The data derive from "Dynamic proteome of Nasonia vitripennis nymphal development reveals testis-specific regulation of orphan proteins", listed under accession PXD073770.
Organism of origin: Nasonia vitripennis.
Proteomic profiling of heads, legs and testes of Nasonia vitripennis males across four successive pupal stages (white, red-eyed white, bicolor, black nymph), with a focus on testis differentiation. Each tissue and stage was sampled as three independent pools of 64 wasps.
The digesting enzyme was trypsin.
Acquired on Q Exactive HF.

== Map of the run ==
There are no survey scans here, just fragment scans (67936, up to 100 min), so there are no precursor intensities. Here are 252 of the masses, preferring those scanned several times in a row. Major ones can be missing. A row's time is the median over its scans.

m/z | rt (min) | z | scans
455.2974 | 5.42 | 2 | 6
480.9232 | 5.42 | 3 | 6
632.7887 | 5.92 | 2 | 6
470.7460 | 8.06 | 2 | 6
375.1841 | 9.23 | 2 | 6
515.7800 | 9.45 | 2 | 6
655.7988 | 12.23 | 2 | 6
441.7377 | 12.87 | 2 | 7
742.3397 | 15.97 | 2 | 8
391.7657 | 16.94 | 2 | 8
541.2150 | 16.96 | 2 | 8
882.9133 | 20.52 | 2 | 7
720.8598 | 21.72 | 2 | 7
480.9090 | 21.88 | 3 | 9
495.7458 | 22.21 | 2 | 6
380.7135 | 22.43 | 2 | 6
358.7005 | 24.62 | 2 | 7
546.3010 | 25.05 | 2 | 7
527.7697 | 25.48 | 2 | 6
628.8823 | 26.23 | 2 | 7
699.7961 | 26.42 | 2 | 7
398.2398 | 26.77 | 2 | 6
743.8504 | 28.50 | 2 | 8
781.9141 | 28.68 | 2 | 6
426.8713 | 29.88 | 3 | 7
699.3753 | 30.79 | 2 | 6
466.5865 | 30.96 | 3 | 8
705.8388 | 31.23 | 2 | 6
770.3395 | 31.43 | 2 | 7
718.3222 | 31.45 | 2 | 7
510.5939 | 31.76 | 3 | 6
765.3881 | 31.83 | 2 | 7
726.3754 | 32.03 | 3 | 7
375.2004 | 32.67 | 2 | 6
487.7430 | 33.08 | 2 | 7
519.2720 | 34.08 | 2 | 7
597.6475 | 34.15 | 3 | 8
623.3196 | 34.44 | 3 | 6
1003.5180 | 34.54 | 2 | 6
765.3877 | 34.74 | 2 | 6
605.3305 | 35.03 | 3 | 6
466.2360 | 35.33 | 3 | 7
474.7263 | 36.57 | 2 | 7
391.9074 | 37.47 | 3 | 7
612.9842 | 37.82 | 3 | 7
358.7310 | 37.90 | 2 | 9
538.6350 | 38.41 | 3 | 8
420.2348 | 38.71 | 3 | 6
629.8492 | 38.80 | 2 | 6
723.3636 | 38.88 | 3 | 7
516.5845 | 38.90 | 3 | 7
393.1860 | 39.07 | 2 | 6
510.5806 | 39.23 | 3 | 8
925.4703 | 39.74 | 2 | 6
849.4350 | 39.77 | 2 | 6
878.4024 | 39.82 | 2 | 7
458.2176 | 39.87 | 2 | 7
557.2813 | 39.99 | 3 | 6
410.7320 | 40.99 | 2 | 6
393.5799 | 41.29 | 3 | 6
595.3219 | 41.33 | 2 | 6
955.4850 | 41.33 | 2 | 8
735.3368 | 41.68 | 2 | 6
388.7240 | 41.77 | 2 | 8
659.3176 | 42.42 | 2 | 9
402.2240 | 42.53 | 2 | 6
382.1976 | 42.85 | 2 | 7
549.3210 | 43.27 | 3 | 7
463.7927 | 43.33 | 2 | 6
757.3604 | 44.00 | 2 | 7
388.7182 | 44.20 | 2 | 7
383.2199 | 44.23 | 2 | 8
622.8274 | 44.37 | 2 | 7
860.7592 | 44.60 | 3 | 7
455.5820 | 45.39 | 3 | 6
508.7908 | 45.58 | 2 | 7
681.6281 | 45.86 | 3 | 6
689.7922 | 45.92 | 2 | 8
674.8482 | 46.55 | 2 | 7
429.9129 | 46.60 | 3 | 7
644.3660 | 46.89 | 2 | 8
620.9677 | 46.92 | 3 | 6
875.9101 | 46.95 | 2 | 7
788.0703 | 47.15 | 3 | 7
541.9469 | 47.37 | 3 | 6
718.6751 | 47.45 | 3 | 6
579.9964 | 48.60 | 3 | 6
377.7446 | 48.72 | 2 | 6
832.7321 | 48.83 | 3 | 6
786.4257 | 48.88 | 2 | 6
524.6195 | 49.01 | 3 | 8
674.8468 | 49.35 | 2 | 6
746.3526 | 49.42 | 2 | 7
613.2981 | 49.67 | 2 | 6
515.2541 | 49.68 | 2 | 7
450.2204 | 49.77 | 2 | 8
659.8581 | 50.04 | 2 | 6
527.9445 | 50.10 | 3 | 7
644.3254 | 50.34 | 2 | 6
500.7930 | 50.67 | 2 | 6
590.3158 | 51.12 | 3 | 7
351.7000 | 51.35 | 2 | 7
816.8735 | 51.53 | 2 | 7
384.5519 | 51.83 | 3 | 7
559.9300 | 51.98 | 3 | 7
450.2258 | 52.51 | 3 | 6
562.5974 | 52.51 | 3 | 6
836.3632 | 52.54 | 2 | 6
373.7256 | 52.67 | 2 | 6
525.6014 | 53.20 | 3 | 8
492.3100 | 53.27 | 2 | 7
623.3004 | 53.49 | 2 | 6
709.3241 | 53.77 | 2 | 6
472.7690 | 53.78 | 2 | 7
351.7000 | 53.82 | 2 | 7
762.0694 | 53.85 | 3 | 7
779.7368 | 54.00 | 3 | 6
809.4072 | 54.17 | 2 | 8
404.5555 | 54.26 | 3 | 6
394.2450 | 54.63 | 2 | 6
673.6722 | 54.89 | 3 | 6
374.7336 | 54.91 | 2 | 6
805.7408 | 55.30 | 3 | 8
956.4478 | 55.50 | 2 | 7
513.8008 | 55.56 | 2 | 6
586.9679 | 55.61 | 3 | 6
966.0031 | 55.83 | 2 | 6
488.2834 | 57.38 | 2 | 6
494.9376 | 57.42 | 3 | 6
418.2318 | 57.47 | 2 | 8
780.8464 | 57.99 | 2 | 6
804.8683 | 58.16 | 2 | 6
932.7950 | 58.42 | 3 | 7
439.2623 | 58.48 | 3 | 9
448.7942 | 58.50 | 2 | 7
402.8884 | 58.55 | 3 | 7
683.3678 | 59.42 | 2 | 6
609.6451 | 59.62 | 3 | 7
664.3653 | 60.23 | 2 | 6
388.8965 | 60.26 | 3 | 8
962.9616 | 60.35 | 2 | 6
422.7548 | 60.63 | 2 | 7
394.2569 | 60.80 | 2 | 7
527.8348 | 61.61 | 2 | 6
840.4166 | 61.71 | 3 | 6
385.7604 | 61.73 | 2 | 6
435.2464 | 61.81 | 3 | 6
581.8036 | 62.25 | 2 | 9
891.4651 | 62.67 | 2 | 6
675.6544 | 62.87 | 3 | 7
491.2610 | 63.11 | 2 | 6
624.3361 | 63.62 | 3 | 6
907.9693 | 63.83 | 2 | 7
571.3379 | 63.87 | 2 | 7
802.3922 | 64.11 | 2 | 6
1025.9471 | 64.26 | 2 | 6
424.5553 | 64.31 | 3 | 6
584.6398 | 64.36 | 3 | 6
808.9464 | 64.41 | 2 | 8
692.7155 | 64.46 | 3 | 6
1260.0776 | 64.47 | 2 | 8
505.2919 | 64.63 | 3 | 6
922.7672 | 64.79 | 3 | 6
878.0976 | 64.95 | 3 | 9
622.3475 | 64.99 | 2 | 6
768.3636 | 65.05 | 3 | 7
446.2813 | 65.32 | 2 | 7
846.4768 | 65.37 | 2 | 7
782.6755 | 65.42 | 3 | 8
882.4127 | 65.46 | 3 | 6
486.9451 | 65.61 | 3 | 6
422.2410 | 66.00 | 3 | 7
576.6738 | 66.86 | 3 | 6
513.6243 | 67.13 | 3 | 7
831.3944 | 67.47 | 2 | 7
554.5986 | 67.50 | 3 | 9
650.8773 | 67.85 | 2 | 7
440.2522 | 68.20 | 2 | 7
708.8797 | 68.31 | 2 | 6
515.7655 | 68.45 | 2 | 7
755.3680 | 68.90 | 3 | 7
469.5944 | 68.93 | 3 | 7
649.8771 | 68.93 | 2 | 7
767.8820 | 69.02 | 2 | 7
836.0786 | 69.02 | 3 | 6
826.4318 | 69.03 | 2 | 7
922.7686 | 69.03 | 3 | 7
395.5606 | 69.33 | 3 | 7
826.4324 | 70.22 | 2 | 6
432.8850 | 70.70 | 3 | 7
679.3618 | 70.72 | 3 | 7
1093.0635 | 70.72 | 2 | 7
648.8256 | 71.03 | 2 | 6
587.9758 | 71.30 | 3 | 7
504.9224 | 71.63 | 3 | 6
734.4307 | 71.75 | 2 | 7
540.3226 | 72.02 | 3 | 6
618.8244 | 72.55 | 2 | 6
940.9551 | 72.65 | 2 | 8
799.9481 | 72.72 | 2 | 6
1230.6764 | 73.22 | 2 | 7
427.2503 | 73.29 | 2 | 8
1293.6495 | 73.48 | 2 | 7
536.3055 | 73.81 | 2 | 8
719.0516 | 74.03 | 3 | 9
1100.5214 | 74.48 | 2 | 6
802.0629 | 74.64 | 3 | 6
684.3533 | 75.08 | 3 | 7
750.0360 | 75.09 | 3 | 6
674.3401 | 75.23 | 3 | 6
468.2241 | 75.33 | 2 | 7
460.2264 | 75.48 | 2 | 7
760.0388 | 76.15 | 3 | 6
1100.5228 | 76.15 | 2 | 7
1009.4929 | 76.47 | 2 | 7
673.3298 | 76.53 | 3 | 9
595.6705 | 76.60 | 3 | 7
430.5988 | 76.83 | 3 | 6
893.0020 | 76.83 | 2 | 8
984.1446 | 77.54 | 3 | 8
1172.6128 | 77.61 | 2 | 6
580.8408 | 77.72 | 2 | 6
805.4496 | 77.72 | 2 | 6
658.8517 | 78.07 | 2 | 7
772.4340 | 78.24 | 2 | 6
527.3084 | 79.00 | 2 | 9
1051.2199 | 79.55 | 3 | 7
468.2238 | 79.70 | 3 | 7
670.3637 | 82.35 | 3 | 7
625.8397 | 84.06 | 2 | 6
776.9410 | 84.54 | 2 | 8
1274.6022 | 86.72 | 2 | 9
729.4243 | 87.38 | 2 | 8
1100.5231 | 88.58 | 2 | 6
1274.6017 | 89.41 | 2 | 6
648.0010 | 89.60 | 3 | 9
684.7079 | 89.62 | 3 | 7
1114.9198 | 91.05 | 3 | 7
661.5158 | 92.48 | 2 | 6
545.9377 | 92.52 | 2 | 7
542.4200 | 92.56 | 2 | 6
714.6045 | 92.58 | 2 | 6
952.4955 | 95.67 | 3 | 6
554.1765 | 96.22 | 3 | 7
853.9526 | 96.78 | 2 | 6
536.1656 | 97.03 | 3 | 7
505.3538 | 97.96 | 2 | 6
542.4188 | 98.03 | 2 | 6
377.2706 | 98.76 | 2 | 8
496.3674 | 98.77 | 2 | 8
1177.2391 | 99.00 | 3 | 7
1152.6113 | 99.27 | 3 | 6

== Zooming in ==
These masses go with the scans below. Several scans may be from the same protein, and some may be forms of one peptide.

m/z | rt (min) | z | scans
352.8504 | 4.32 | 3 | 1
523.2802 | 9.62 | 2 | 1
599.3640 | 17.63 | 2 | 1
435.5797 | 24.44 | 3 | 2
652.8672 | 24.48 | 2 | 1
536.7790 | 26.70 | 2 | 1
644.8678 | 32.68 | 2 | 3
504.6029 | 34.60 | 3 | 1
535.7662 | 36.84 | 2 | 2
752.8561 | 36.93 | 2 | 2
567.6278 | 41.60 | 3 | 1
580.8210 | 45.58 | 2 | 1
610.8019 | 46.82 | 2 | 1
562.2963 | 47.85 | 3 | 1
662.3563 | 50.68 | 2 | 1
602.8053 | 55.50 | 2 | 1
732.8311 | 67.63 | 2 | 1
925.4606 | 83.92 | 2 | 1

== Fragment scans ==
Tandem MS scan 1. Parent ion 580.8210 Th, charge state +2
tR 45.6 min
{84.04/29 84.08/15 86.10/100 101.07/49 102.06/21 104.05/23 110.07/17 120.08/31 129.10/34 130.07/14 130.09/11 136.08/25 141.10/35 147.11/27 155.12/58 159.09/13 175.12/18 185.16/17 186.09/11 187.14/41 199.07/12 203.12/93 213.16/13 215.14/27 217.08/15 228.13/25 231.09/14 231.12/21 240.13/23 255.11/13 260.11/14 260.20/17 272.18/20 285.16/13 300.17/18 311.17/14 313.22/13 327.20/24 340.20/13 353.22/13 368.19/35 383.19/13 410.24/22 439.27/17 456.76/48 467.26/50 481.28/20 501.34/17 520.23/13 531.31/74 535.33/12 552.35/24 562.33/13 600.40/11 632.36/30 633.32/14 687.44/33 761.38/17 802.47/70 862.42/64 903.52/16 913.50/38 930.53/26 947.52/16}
Fragment matches: 147.11 y1 +K; 260.20 y2 +L; 531.31 y5 +PSS; 632.36 y6 +T; 802.47 y8 +GL; 930.53 y9 +Q; 231.12 b2 +VM; 129.10 y1-H2O; 130.09 y1-NH3; 913.50 y9-NH3; 456.76 y9-H2O++; 203.12 a2; 84.04 immonium Q-NH3; 84.08 immonium K-NH3; 86.10 immonium L/I; 101.07 immonium Q; 104.05 immonium M
First choice: VMQGLTPSSLK, 0.99

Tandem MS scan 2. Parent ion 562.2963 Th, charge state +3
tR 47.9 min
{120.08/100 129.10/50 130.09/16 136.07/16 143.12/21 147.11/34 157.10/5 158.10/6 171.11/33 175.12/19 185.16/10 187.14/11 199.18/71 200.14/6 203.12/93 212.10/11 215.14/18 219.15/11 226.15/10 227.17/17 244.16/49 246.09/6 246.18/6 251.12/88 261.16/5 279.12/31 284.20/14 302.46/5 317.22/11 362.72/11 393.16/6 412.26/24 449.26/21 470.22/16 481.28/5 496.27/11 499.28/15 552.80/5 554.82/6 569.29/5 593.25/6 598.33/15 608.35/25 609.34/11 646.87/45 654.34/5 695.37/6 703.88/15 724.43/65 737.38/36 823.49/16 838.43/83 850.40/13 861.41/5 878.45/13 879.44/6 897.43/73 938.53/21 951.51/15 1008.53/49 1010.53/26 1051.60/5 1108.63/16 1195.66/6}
Fragment matches: 147.11 y1 +K; 244.16 y2 +P; 412.26 y4 +PA; 499.28 y5 +S; 724.43 y7 +PK; 362.72 y7++; 823.49 y8 +V; 938.53 y9 +D; 1051.60 y10 +L; 1108.63 y11 +G; 554.82 y11++; 1195.66 y12 +S; 598.33 y12++; 646.87 y13++ +P; 703.88 y14++ +N; 279.12 b2 +FM; 393.16 b3 +N; 129.10 y1-H2O; 130.09 y1-NH3; 226.15 y2-H2O; 481.28 y5-H2O; 695.37 y14-NH3++; 251.12 a2; 212.10 int NP; 246.09 int MN; 470.22 int PSGLD; 569.29 int PSGLDV; 120.08 immonium F
First choice: FMNPSGLDVPKSPAPK, 0.99
Probable co-eluting peptide: LGLTEYQAVK, charge 2, m/z 561.31; its peaks: 171.11 b2; 246.18 y2; 284.20 b3; 317.22 y3; 737.38 y6; 838.43 y7; 951.51 y8; 1008.53 y9

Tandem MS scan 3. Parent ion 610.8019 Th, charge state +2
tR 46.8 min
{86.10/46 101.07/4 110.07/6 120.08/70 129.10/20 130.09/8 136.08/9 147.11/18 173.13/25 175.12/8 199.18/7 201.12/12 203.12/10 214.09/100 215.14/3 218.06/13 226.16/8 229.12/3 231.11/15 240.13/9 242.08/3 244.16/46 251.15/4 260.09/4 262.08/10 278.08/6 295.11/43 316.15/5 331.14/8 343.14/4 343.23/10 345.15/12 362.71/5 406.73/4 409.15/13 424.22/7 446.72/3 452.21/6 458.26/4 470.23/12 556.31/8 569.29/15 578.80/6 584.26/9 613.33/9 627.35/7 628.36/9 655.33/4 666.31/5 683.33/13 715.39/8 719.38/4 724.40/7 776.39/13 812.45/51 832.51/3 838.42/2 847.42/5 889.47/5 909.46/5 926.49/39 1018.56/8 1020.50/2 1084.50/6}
Fragment matches: 147.11 y1 +K; 244.16 y2 +P; 343.23 y3 +V; 458.26 y4 +D; 628.36 y6 +GL; 715.39 y7 +S; 812.45 y8 +P; 406.73 y8++; 926.49 y9 +N; 295.11 b2 +FM[+15.9949]; 409.15 b3 +N; 129.10 y1-H2O; 130.09 y1-NH3; 226.16 y2-H2O; 909.46 y9-NH3; 231.11 b2-CH4SO; 345.15 b3-CH4SO; 578.80 precursor-CH4SO++; 201.12 int LD-CO; 229.12 int LD; 262.08 int M[+15.9949]N; 470.23 int PSGLD; 569.29 int PSGLDV; 86.10 immonium L/I; 120.08 immonium F
First choice: FM[+15.9949]NPSGLDVPK, 0.99
Probable co-eluting peptide: GC[+57.0215]LLYGPPGTGK, charge 2, m/z 610.31; its peaks: 218.06 b2; 331.14 b3; 556.31 y6; 613.33 y7; 776.39 y8; 889.47 y9

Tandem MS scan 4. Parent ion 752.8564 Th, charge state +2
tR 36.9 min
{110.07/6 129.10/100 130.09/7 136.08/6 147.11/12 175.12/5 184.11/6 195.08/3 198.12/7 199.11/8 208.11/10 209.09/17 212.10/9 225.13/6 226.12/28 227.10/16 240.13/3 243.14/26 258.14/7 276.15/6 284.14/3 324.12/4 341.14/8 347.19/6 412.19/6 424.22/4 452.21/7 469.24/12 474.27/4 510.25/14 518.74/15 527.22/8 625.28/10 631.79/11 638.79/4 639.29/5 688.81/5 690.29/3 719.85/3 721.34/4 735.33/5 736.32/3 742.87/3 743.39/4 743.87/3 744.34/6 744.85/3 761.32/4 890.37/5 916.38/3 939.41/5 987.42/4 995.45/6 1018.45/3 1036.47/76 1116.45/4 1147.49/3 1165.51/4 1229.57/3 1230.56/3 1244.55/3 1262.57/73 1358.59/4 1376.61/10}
Fragment matches: 147.11 y1 +K; 276.15 y2 +E; 347.19 y3 +A; 510.25 y4 +Y; 625.28 y5 +D; 939.41 y7 +WQ; 1036.47 y8 +P; 518.74 y8++; 1165.51 y9 +E; 1262.57 y10 +P; 631.79 y10++; 1376.61 y11 +N; 688.81 y11++; 243.14 b2 +KN; 469.24 b4 +PE; 995.45 b8; 1358.59 b11 +YAE; 129.10 y1-H2O; 130.09 y1-NH3; 258.14 y2-H2O; 735.33 y6-H2O; 736.32 y6-NH3; 1018.45 y8-H2O; 1244.55 y10-H2O; 225.13 b2-H2O; 226.12 b2-NH3; 452.21 b4-NH3; 744.34 precursor-NH3++; 184.11 int NP-CO; 199.11 int PE-CO; 209.09 int PE-H2O; 212.10 int NP; 227.10 int PE; 284.14 int PW; 341.14 int NPE; 412.19 int PWQ; 527.22 int PWQD; 690.29 int PWQDY; 761.32 int PWQDYA; 136.08 immonium Y
First choice: KNPEPWQDYAEK, 0.99

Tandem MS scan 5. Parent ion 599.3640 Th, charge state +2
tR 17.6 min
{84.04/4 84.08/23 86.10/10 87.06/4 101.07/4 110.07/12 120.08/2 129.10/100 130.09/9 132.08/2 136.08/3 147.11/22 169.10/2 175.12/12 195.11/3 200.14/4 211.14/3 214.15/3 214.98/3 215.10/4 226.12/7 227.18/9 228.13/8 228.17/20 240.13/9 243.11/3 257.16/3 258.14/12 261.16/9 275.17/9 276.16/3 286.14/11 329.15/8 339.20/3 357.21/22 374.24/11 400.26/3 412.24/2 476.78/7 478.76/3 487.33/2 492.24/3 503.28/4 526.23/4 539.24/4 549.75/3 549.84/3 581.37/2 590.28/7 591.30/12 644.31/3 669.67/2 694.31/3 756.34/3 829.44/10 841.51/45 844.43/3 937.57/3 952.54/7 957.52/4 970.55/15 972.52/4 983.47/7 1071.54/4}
Fragment matches: 147.11 y1 +K; 261.16 y2 +N; 503.28 y4 +IE; 841.51 y7 +PIK; 970.55 y8 +E; 549.84 y9++ +K; 228.17 b2 +VK; 357.21 b3 +E; 937.57 b8; 129.10 y1-H2O; 130.09 y1-NH3; 952.54 y8-H2O; 476.78 y8-H2O++; 211.14 b2-NH3; 339.20 b3-H2O; 275.17 b5-H2O++; 581.37 int PIKIE; 84.04 immonium E-H2O; 84.08 immonium K-NH3; 86.10 immonium L/I; 87.06 immonium N
First choice: VKEPIKIENK, 0.99

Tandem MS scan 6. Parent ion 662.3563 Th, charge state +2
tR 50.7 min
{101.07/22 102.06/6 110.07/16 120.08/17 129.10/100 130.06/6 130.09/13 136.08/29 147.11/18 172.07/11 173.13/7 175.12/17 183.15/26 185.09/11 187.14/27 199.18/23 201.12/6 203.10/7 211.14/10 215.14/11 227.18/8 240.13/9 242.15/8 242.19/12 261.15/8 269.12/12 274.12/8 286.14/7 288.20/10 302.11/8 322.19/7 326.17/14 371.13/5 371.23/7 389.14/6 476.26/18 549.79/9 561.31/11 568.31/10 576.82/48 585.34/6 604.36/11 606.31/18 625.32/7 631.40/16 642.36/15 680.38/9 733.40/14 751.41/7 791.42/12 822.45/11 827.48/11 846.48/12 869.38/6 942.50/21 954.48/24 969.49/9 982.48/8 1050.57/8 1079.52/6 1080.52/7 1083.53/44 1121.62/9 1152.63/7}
Fragment matches: 175.12 y1 +R; 476.26 y4 +PFG; 604.36 y5 +K; 733.40 y6 +E; 846.48 y7 +L; 1050.57 y9 +GF; 1121.62 y10 +A; 561.31 y10++; 203.10 b2 +TT; 185.09 b2-H2O; 102.06 immonium E; 120.08 immonium F
First choice: TTAGFLEKPFGR, 0.90

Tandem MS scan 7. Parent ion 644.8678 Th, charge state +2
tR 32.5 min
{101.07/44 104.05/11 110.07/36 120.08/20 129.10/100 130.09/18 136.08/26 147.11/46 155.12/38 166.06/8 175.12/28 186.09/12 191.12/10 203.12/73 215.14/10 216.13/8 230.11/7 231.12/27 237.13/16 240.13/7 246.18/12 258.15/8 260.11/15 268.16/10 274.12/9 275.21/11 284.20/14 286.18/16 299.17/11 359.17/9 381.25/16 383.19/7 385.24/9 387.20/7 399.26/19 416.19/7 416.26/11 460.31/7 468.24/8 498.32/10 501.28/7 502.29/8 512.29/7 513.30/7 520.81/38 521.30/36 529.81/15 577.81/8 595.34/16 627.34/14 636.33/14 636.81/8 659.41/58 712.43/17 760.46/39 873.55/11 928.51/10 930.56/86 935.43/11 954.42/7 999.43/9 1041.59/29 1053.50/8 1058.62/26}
Relative to scan 1, the neutral mass is about 128.09 Da heavier. The peaks in common include scan 1's b2 and y1. Moved by the same mass: that scan's y5 to 659.41 (y6 here), y6 to 760.46 (y7 here), y8 to 930.56 (y9 here), y9 to 1058.62 (y10 here).
Fragment matches: 147.11 y1 +K; 275.21 y2 +K; 659.41 y6; 760.46 y7 +T; 930.56 y9 +GL; 1058.62 y10 +Q; 529.81 y10++; 595.34 y11++ +M; 231.12 b2 +VM; 359.17 b3 +Q; 416.19 b4 +G; 129.10 y1-H2O; 130.09 y1-NH3; 1041.59 y10-NH3; 520.81 y10-H2O++; 521.30 y10-NH3++; 203.12 a2; 186.09 int QG; 215.14 int LT; 260.11 int MQ; 299.17 int QGL; 101.07 immonium Q; 104.05 immonium M
First choice: VMQGLTPSSLKK, 0.99

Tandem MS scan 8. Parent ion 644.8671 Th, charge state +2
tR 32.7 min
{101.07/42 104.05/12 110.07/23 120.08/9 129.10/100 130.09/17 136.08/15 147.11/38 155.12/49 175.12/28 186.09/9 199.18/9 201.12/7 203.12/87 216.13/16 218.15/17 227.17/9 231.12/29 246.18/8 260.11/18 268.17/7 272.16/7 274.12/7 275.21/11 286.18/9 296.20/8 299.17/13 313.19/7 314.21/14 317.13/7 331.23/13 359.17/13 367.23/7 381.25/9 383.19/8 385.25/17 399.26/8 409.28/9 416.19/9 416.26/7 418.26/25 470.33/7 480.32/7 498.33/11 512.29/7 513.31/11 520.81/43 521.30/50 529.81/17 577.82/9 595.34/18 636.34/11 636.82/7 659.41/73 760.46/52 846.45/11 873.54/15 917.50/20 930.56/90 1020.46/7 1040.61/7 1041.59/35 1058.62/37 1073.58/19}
Same precursor as scan 7 and at about the same time. The peaks in common include that scan's y1, y2, y6, y7, y9, y10, y10++ and y11++.
Fragment matches: 147.11 y1 +K; 275.21 y2 +K; 659.41 y6; 760.46 y7 +T; 873.54 y8 +L; 930.56 y9 +G; 1058.62 y10 +Q; 529.81 y10++; 595.34 y11++ +M; 231.12 b2 +VM; 359.17 b3 +Q; 416.19 b4 +G; 129.10 y1-H2O; 130.09 y1-NH3; 1040.61 y10-H2O; 1041.59 y10-NH3; 520.81 y10-H2O++; 521.30 y10-NH3++; 203.12 a2; 186.09 int QG; 201.12 int SL; 260.11 int MQ; 272.16 int GLT; 299.17 int QGL; 317.13 int MQG; 101.07 immonium Q; 104.05 immonium M
First choice: VMQGLTPSSLKK, 0.99

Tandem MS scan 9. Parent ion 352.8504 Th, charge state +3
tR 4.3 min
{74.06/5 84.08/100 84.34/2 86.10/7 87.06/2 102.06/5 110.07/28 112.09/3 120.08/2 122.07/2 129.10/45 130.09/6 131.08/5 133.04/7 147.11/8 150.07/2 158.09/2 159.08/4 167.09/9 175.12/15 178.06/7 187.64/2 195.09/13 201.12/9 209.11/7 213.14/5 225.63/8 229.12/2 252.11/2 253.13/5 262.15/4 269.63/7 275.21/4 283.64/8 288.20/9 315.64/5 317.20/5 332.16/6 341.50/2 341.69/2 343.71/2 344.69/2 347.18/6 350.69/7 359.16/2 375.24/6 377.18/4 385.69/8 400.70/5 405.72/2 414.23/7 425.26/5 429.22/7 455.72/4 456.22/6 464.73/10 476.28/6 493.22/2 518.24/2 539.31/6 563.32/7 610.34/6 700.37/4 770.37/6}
Fragment matches: 175.12 y1 +R; 288.20 y2 +I; 425.26 y3 +H; 213.14 y3++; 539.31 y4 +N; 610.34 y5 +A; 770.37 y6 +C[+57.0215]; 385.69 y6++; 464.73 y8++ +GT; 518.24 b5; 158.09 y1-NH3; 377.18 y6-NH3++; 455.72 y8-H2O++; 347.18 precursor-NH3+++; 74.06 immonium T; 84.08 immonium K-NH3; 86.10 immonium L/I; 87.06 immonium N; 110.07 immonium H; 112.09 immonium R-NH3; 133.04 immonium C(cam)
First choice: KGTC[+57.0215]ANHIR, 0.99
Probable co-eluting peptide: KTQHSTLSR, charge 3, m/z 353.20; its peaks: 262.15 y2; 375.24 y3; 476.28 y4; 563.32 y5; 700.37 y6

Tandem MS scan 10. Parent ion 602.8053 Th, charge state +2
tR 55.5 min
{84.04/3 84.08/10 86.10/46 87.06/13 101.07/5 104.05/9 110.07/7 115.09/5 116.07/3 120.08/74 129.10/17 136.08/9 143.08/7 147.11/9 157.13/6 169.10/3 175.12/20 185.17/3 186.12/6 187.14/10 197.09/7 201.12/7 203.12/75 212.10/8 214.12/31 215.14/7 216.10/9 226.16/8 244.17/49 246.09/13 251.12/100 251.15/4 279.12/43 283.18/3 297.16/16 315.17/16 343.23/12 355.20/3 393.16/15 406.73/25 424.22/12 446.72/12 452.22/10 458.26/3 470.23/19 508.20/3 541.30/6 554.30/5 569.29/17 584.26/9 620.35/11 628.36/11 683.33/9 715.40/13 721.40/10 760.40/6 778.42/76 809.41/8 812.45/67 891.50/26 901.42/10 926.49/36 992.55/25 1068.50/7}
Against scan 3, the neutral mass is about 15.99 Da lighter. The peaks in common include scan 3's y2, y3, y4, y6, y7, y8, y8++ and y9. Shifted by that mass: scan 3's b2 to 279.12, b3 to 393.16.
Fragment matches: 147.11 y1 +K; 244.17 y2 +P; 343.23 y3 +V; 458.26 y4 +D; 628.36 y6 +GL; 715.40 y7 +S; 812.45 y8 +P; 406.73 y8++; 926.49 y9 +N; 279.12 b2 +FM; 393.16 b3 +N; 129.10 y1-H2O; 226.16 y2-H2O; 251.12 a2; 212.10 int NP; 246.09 int MN; 355.20 int PSGL; 470.23 int PSGLD; 569.29 int PSGLDV; 84.08 immonium K-NH3; 86.10 immonium L/I; 87.06 immonium N; 104.05 immonium M; 120.08 immonium F
First choice: FMNPSGLDVPK, 0.99
Probable co-eluting peptide: VNTLGTFNAIR, charge 2, m/z 603.34; its peaks: 175.12 y1; 214.12 b2; 315.17 b3; 620.35 y5; 721.40 y6; 778.42 y7; 891.50 y8; 992.55 y9

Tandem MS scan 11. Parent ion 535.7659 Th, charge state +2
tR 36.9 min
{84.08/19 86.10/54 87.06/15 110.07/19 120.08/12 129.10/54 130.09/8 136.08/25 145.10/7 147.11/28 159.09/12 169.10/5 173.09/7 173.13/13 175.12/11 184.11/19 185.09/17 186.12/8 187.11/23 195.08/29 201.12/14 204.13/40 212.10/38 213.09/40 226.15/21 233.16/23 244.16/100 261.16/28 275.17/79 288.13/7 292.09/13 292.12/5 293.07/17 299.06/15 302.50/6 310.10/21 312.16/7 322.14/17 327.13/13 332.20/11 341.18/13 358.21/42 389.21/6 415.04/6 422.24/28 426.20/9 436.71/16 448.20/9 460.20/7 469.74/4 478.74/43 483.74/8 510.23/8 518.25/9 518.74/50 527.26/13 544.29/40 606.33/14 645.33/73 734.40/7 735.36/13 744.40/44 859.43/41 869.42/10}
Fragment matches: 147.11 y1 +K; 244.16 y2 +P; 358.21 y3 +N; 544.29 y4 +W; 645.33 y5 +T; 744.40 y6 +V; 859.43 y7 +D; 478.74 y8++ +P; 212.10 b2 +NP; 327.13 b3 +D; 426.20 b4 +V; 129.10 y1-H2O; 130.09 y1-NH3; 226.15 y2-H2O; 341.18 y3-NH3; 469.74 y8-H2O++; 195.08 b2-NH3; 310.10 b3-NH3; 87.06 a1; 184.11 a2; 173.13 int VT-CO; 185.09 int PD-CO; 201.12 int VT; 213.09 int PD; 288.13 int TW; 312.16 int PDV; 84.08 immonium K-NH3; 159.09 immonium W
First choice: NPDVTWNPK, 0.99

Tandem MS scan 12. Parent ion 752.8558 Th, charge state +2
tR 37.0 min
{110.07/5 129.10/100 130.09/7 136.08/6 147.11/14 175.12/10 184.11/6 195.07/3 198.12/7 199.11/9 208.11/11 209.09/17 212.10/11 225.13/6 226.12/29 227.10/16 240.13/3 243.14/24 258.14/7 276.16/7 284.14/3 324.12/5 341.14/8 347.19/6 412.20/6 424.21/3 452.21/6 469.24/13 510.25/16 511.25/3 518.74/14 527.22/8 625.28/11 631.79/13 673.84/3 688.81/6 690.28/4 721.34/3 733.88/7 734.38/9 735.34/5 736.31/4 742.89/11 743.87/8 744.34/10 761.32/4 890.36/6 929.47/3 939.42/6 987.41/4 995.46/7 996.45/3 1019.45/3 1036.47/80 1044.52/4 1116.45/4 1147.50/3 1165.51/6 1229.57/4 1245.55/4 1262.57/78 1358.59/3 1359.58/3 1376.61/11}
The same precursor as scan 4 and at about the same time. The peaks in common include scan 4's y7, y8, y8++, y9, y10, y10++, y11 and y11++.
Fragment matches: 147.11 y1 +K; 276.16 y2 +E; 347.19 y3 +A; 510.25 y4 +Y; 625.28 y5 +D; 939.42 y7 +WQ; 1036.47 y8 +P; 518.74 y8++; 1165.51 y9 +E; 1262.57 y10 +P; 631.79 y10++; 1376.61 y11 +N; 688.81 y11++; 243.14 b2 +KN; 469.24 b4 +PE; 995.46 b8; 1358.59 b11 +YAE; 129.10 y1-H2O; 130.09 y1-NH3; 258.14 y2-H2O; 736.31 y6-NH3; 1019.45 y8-NH3; 1147.50 y9-H2O; 1359.58 y11-NH3; 225.13 b2-H2O; 226.12 b2-NH3; 452.21 b4-NH3; 735.34 b6-NH3; 744.34 precursor-NH3++; 184.11 int NP-CO; 199.11 int PE-CO; 209.09 int PE-H2O; 212.10 int NP; 227.10 int PE; 284.14 int PW; 341.14 int NPE; 412.20 int PWQ; 527.22 int PWQD; 761.32 int PWQDYA; 136.08 immonium Y
First choice: KNPEPWQDYAEK, 0.99

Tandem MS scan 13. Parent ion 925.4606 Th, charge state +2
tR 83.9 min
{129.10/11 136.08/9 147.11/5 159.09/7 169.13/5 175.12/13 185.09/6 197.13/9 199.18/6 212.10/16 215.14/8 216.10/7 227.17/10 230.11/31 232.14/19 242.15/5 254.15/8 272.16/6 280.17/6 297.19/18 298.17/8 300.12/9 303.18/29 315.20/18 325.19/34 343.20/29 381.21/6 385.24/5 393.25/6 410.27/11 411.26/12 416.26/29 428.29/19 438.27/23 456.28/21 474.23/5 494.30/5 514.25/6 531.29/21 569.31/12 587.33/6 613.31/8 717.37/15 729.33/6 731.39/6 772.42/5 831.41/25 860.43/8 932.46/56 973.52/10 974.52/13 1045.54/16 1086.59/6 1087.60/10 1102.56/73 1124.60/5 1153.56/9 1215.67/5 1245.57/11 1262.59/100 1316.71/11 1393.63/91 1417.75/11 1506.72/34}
Fragment matches: nothing assigned
First choice: unknown

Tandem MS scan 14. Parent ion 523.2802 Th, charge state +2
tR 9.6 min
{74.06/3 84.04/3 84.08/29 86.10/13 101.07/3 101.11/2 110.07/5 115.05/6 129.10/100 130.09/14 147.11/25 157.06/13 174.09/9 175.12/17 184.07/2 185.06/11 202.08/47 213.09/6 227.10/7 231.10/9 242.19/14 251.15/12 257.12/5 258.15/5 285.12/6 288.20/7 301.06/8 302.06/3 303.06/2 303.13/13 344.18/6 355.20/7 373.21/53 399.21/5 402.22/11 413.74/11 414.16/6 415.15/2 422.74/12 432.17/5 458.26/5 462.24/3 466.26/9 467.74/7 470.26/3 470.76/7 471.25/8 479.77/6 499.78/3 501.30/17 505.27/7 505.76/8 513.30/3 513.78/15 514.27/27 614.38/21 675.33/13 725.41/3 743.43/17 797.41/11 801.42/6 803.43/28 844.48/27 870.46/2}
Fragment matches: 147.11 y1 +K; 373.21 y3 +PE; 501.30 y4 +K; 614.38 y5 +I; 743.43 y6 +E; 844.48 y7 +T; 422.74 y7++; 479.77 y8++ +N; 202.08 b2 +SN; 303.13 b3 +T; 432.17 b4 +E; 129.10 y1-H2O; 130.09 y1-NH3; 258.15 y2-H2O; 355.20 y3-H2O; 413.74 y7-H2O++; 470.76 y8-H2O++; 471.25 y8-NH3++; 184.07 b2-H2O; 185.06 b2-NH3; 285.12 b3-H2O; 414.16 b4-H2O; 415.15 b4-NH3; 174.09 a2; 514.27 precursor-H2O++; 213.09 int TE-H2O; 227.10 int PE; 231.10 int TE; 242.19 int IK; 344.18 int TEI; 74.06 immonium T; 84.04 immonium E-H2O; 84.08 immonium K-NH3; 86.10 immonium L/I; 101.11 immonium K
First choice: SNTEIKPEK, 0.99

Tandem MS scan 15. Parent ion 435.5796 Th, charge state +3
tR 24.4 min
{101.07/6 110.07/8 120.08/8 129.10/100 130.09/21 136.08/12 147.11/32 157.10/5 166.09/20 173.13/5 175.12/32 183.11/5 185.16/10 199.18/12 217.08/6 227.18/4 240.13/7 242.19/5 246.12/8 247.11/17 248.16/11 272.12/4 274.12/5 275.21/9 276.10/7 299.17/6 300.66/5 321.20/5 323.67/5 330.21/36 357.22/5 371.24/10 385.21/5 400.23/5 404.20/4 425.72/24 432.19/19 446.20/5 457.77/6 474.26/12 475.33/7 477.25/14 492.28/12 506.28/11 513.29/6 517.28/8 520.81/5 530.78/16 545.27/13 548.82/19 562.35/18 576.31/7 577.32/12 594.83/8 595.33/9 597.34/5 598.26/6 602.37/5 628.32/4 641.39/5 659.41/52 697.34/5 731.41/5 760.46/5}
Relative to scan 7, the neutral mass is about 16.00 Da heavier. Recurring here: scan 7's y1, y2, y6 and y7. Moved by the same mass: scan 7's b2 to 247.11, b4 to 432.19.
Fragment matches: 147.11 y1 +K; 275.21 y2 +K; 475.33 y4 +SL; 562.35 y5 +S; 659.41 y6 +P; 330.21 y6++; 760.46 y7 +T; 247.11 b2 +VM[+15.9949]; 432.19 b4 +QG; 545.27 b5 +L; 129.10 y1-H2O; 130.09 y1-NH3; 641.39 y6-H2O; 321.20 y6-H2O++; 520.81 y10-H2O++; 183.11 b2-CH4SO; 404.20 a4; 517.28 a5; 272.12 int PSS; 299.17 int QGL; 385.21 int PSSL; 446.20 int M[+15.9949]QGL; 101.07 immonium Q
First choice: VM[+15.9949]QGLTPSSLKK, 0.99

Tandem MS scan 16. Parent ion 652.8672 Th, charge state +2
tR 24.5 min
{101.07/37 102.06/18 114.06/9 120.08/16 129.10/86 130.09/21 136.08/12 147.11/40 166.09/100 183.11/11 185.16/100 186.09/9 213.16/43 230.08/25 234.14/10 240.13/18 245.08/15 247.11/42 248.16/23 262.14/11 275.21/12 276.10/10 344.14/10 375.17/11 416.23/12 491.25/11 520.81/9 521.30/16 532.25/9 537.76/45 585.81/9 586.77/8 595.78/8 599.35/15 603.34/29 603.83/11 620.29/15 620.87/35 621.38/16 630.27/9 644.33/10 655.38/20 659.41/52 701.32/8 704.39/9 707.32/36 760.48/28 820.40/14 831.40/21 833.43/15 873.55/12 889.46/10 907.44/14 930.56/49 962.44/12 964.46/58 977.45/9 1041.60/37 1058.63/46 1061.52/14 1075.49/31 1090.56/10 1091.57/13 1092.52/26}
The same neutral mass as scan 15, in a different charge state and at about the same time. Shared peaks include scan 15's b2, y1, y2 and y6.
Fragment matches: 147.11 y1 +K; 275.21 y2 +K; 659.41 y6; 873.55 y8 +LT; 930.56 y9 +G; 1058.63 y10 +Q; 603.34 y11++ +M[+15.9949]; 247.11 b2 +VM[+15.9949]; 375.17 b3 +Q; 129.10 y1-H2O; 130.09 y1-NH3; 1041.60 y10-NH3; 520.81 y10-H2O++; 521.30 y10-NH3++; 183.11 b2-CH4SO; 620.87 precursor-CH4SO++; 101.07 immonium Q
First choice: VM[+15.9949]QGLTPSSLKK, 0.99

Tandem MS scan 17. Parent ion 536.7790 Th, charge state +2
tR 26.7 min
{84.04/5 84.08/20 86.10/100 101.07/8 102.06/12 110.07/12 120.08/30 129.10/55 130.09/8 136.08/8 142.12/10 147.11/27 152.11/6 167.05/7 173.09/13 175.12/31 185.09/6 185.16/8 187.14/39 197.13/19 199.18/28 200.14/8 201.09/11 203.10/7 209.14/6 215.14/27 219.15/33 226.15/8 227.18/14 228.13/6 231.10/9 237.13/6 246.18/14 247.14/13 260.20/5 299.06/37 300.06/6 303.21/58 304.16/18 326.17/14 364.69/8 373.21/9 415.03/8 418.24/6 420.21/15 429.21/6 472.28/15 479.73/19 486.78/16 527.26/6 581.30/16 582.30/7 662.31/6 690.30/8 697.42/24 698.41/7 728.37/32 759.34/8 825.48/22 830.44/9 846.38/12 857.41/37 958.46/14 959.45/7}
Fragment matches: 147.11 y1 +K; 373.21 y3 +PE; 662.31 y6 +SSD; 759.34 y7 +P; 846.38 y8 +S; 959.45 y9 +L; 227.18 b2 +LL; 129.10 y1-H2O; 130.09 y1-NH3; 199.18 a2; 84.04 immonium E-H2O; 84.08 immonium K-NH3; 86.10 immonium L/I; 102.06 immonium E
First choice: LLSPSSDPEK, 0.95
Probable co-eluting peptide: LTEFYDKR, charge 2, m/z 536.28; its peaks: 175.12 y1; 215.14 b2; 303.21 y2; 581.30 y4; 728.37 y5; 857.41 y6; 958.46 y7

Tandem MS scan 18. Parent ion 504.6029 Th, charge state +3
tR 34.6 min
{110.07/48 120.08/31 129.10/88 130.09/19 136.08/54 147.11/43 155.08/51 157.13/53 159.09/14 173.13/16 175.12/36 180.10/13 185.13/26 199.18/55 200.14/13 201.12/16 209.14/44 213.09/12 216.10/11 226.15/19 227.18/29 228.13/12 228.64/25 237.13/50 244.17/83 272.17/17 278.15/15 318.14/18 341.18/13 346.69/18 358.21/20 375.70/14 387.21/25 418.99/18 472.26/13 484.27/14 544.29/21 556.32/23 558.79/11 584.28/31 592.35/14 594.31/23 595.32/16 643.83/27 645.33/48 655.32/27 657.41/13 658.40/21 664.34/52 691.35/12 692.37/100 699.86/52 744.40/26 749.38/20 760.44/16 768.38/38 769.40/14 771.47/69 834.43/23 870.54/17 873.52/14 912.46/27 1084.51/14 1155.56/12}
Against scan 11, the neutral mass is about 441.27 Da heavier. Recurring here: that scan's y1, y2, y3, y4, y5 and y6.
Fragment matches: 147.11 y1 +K; 244.17 y2 +P; 358.21 y3 +N; 544.29 y4 +W; 645.33 y5 +T; 744.40 y6 +V; 664.34 y11++; 699.86 y12++ +A; 185.13 b2 +LA; 556.32 b5 +TRN; 129.10 y1-H2O; 130.09 y1-NH3; 226.15 y2-H2O; 341.18 y3-NH3; 691.35 y12-NH3++; 375.70 b7-H2O++; 157.13 a2; 159.09 immonium W
First choice: LATRNPDVTWNPK, 0.99

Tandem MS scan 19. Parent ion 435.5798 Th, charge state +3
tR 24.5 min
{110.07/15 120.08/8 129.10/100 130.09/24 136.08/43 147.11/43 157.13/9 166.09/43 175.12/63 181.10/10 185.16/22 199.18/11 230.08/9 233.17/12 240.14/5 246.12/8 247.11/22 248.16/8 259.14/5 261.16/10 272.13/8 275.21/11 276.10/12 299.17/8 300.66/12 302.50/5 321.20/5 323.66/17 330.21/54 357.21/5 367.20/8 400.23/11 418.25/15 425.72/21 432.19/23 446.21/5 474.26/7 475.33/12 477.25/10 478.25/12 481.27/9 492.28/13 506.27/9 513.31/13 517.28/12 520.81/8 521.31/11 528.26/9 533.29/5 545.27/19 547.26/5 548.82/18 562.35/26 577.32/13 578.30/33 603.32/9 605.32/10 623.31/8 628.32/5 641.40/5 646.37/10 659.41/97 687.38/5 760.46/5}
Same precursor as scan 15 and at about the same time. The peaks in common include scan 15's b5, y1, y2, y4, y5, y6, y6++ and y7.
Fragment matches: 147.11 y1 +K; 275.21 y2 +K; 475.33 y4 +SL; 562.35 y5 +S; 659.41 y6 +P; 330.21 y6++; 760.46 y7 +T; 603.32 y11++; 247.11 b2 +VM[+15.9949]; 432.19 b4 +QG; 545.27 b5 +L; 129.10 y1-H2O; 130.09 y1-NH3; 641.40 y6-H2O; 321.20 y6-H2O++; 520.81 y10-H2O++; 521.31 y10-NH3++; 528.26 b5-NH3; 517.28 a5; 272.13 int PSS; 299.17 int QGL; 446.21 int M[+15.9949]QGL; 513.31 int PSSLK
First choice: VM[+15.9949]QGLTPSSLKK, 0.99

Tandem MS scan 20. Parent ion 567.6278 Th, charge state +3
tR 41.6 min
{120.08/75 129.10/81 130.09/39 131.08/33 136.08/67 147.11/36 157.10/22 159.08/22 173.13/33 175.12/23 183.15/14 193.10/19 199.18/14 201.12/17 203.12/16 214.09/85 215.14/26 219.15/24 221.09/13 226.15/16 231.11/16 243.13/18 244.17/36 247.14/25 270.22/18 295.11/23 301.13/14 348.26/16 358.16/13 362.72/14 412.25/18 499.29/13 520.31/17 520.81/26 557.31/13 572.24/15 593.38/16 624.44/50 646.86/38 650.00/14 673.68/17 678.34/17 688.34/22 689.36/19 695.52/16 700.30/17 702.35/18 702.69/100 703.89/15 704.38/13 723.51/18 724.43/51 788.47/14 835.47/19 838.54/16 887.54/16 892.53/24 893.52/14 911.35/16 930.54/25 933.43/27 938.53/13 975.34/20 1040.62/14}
Relative to scan 2, this peptide measures about 15.99 Da heavier. Shared peaks include scan 2's y2, y4, y5, y7, y7++, y9, y13++ and y14++. Shifted by that mass: scan 2's b2 to 295.11.
Fragment matches: 147.11 y1 +K; 244.17 y2 +P; 412.25 y4 +PA; 499.29 y5 +S; 724.43 y7 +PK; 362.72 y7++; 938.53 y9 +DV; 646.86 y13++; 703.89 y14++ +N; 295.11 b2 +FM[+15.9949]; 129.10 y1-H2O; 130.09 y1-NH3; 226.15 y2-H2O; 231.11 b2-CH4SO; 120.08 immonium F
First choice: FM[+15.9949]NPSGLDVPKSPAPK, 0.99

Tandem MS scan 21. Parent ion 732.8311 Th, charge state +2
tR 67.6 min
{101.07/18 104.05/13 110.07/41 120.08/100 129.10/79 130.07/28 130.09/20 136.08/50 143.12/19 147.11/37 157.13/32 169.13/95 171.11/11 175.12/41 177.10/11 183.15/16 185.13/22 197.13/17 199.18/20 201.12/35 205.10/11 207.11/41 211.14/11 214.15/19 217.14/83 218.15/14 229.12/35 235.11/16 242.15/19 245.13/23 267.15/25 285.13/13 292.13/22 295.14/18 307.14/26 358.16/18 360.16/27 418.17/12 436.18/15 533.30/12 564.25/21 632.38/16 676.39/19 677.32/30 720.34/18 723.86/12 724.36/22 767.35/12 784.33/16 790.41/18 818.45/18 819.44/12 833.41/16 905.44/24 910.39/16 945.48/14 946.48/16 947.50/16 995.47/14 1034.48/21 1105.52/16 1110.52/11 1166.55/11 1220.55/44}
Fragment matches: 147.11 y1 +K; 307.14 y2 +C[+57.0215]; 436.18 y3 +E; 564.25 y4 +Q; 677.32 y5 +L; 790.41 y6 +I; 905.44 y7 +D; 1034.48 y8 +E; 1105.52 y9 +A; 1220.55 y10 +D; 245.13 b2 +LM; 360.16 b3 +D; 129.10 y1-H2O; 130.09 y1-NH3; 418.17 y3-H2O; 217.14 a2; 358.16 int EDI; 101.07 immonium Q; 104.05 immonium M
First choice: LMDAEDILQEC[+57.0215]K, 0.90

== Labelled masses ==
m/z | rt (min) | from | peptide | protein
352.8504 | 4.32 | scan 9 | KGTC[+57.0215]ANHIR | Drebrin-like protein (A0A7M7G634)
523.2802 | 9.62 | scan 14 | SNTEIKPEK | Drebrin-like protein (A0A7M7G634)
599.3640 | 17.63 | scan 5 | VKEPIKIENK | Drebrin-like protein (A0A7M7G634)
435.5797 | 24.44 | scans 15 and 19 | VM[+15.9949]QGLTPSSLKK | Uncharacterized protein (A0A7M6UW94)
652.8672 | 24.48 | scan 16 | VM[+15.9949]QGLTPSSLKK | Uncharacterized protein (A0A7M6UW94)
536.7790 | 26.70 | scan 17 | LLSPSSDPEK | Serine/threonine-protein phosphatase 6 regulatory subunit 3 (A0A7M7TBR5)
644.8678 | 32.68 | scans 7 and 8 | VMQGLTPSSLKK | Uncharacterized protein (A0A7M6UW94)
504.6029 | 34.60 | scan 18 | LATRNPDVTWNPK | Uncharacterized protein (A0A7M6UW94)
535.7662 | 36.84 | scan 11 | NPDVTWNPK | Uncharacterized protein (A0A7M6UW94)
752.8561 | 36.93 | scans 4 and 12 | KNPEPWQDYAEK | Uncharacterized protein (A0A7M6UW94)
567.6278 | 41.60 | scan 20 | FM[+15.9949]NPSGLDVPKSPAPK | Uncharacterized protein (A0A7M6UW94)
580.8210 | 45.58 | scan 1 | VMQGLTPSSLK | Uncharacterized protein (A0A7M6UW94)
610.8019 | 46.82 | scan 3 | FM[+15.9949]NPSGLDVPK | Uncharacterized protein (A0A7M6UW94)
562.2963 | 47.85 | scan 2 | FMNPSGLDVPKSPAPK | Uncharacterized protein (A0A7M6UW94)
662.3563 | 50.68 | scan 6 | TTAGFLEKPFGR | Serine/threonine-protein phosphatase 6 regulatory subunit 3 (A0A7M7TBR5)
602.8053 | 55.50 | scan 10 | FMNPSGLDVPK | Uncharacterized protein (A0A7M6UW94)
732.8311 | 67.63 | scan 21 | LMDAEDILQEC[+57.0215]K | Serine/threonine-protein phosphatase 6 regulatory subunit 3 (A0A7M7TBR5)
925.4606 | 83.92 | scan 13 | not assigned | -

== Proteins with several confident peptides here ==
- Scans 1, 2, 3, 4, 7, 8, 10, 11, 12, 15, 16, 18, 19 and 20: 7 peptides of Uncharacterized protein (100113781, A0A7M6UW94). These scans cover residues 2-13, 38-62 and 66-81 of its 82 residues.
- Scans 5, 9 and 14: 3 peptides of Drebrin-like protein (100121121, A0A7M7G634). These scans cover residues 94-102 and 332-350 of its 542 residues.
- Scans 6, 17 and 21: 3 peptides of Serine/threonine-protein phosphatase 6 regulatory subunit 3 (A0A7M7TBR5). These scans cover residues 61-72, 243-252 and 372-383 of its 869 residues.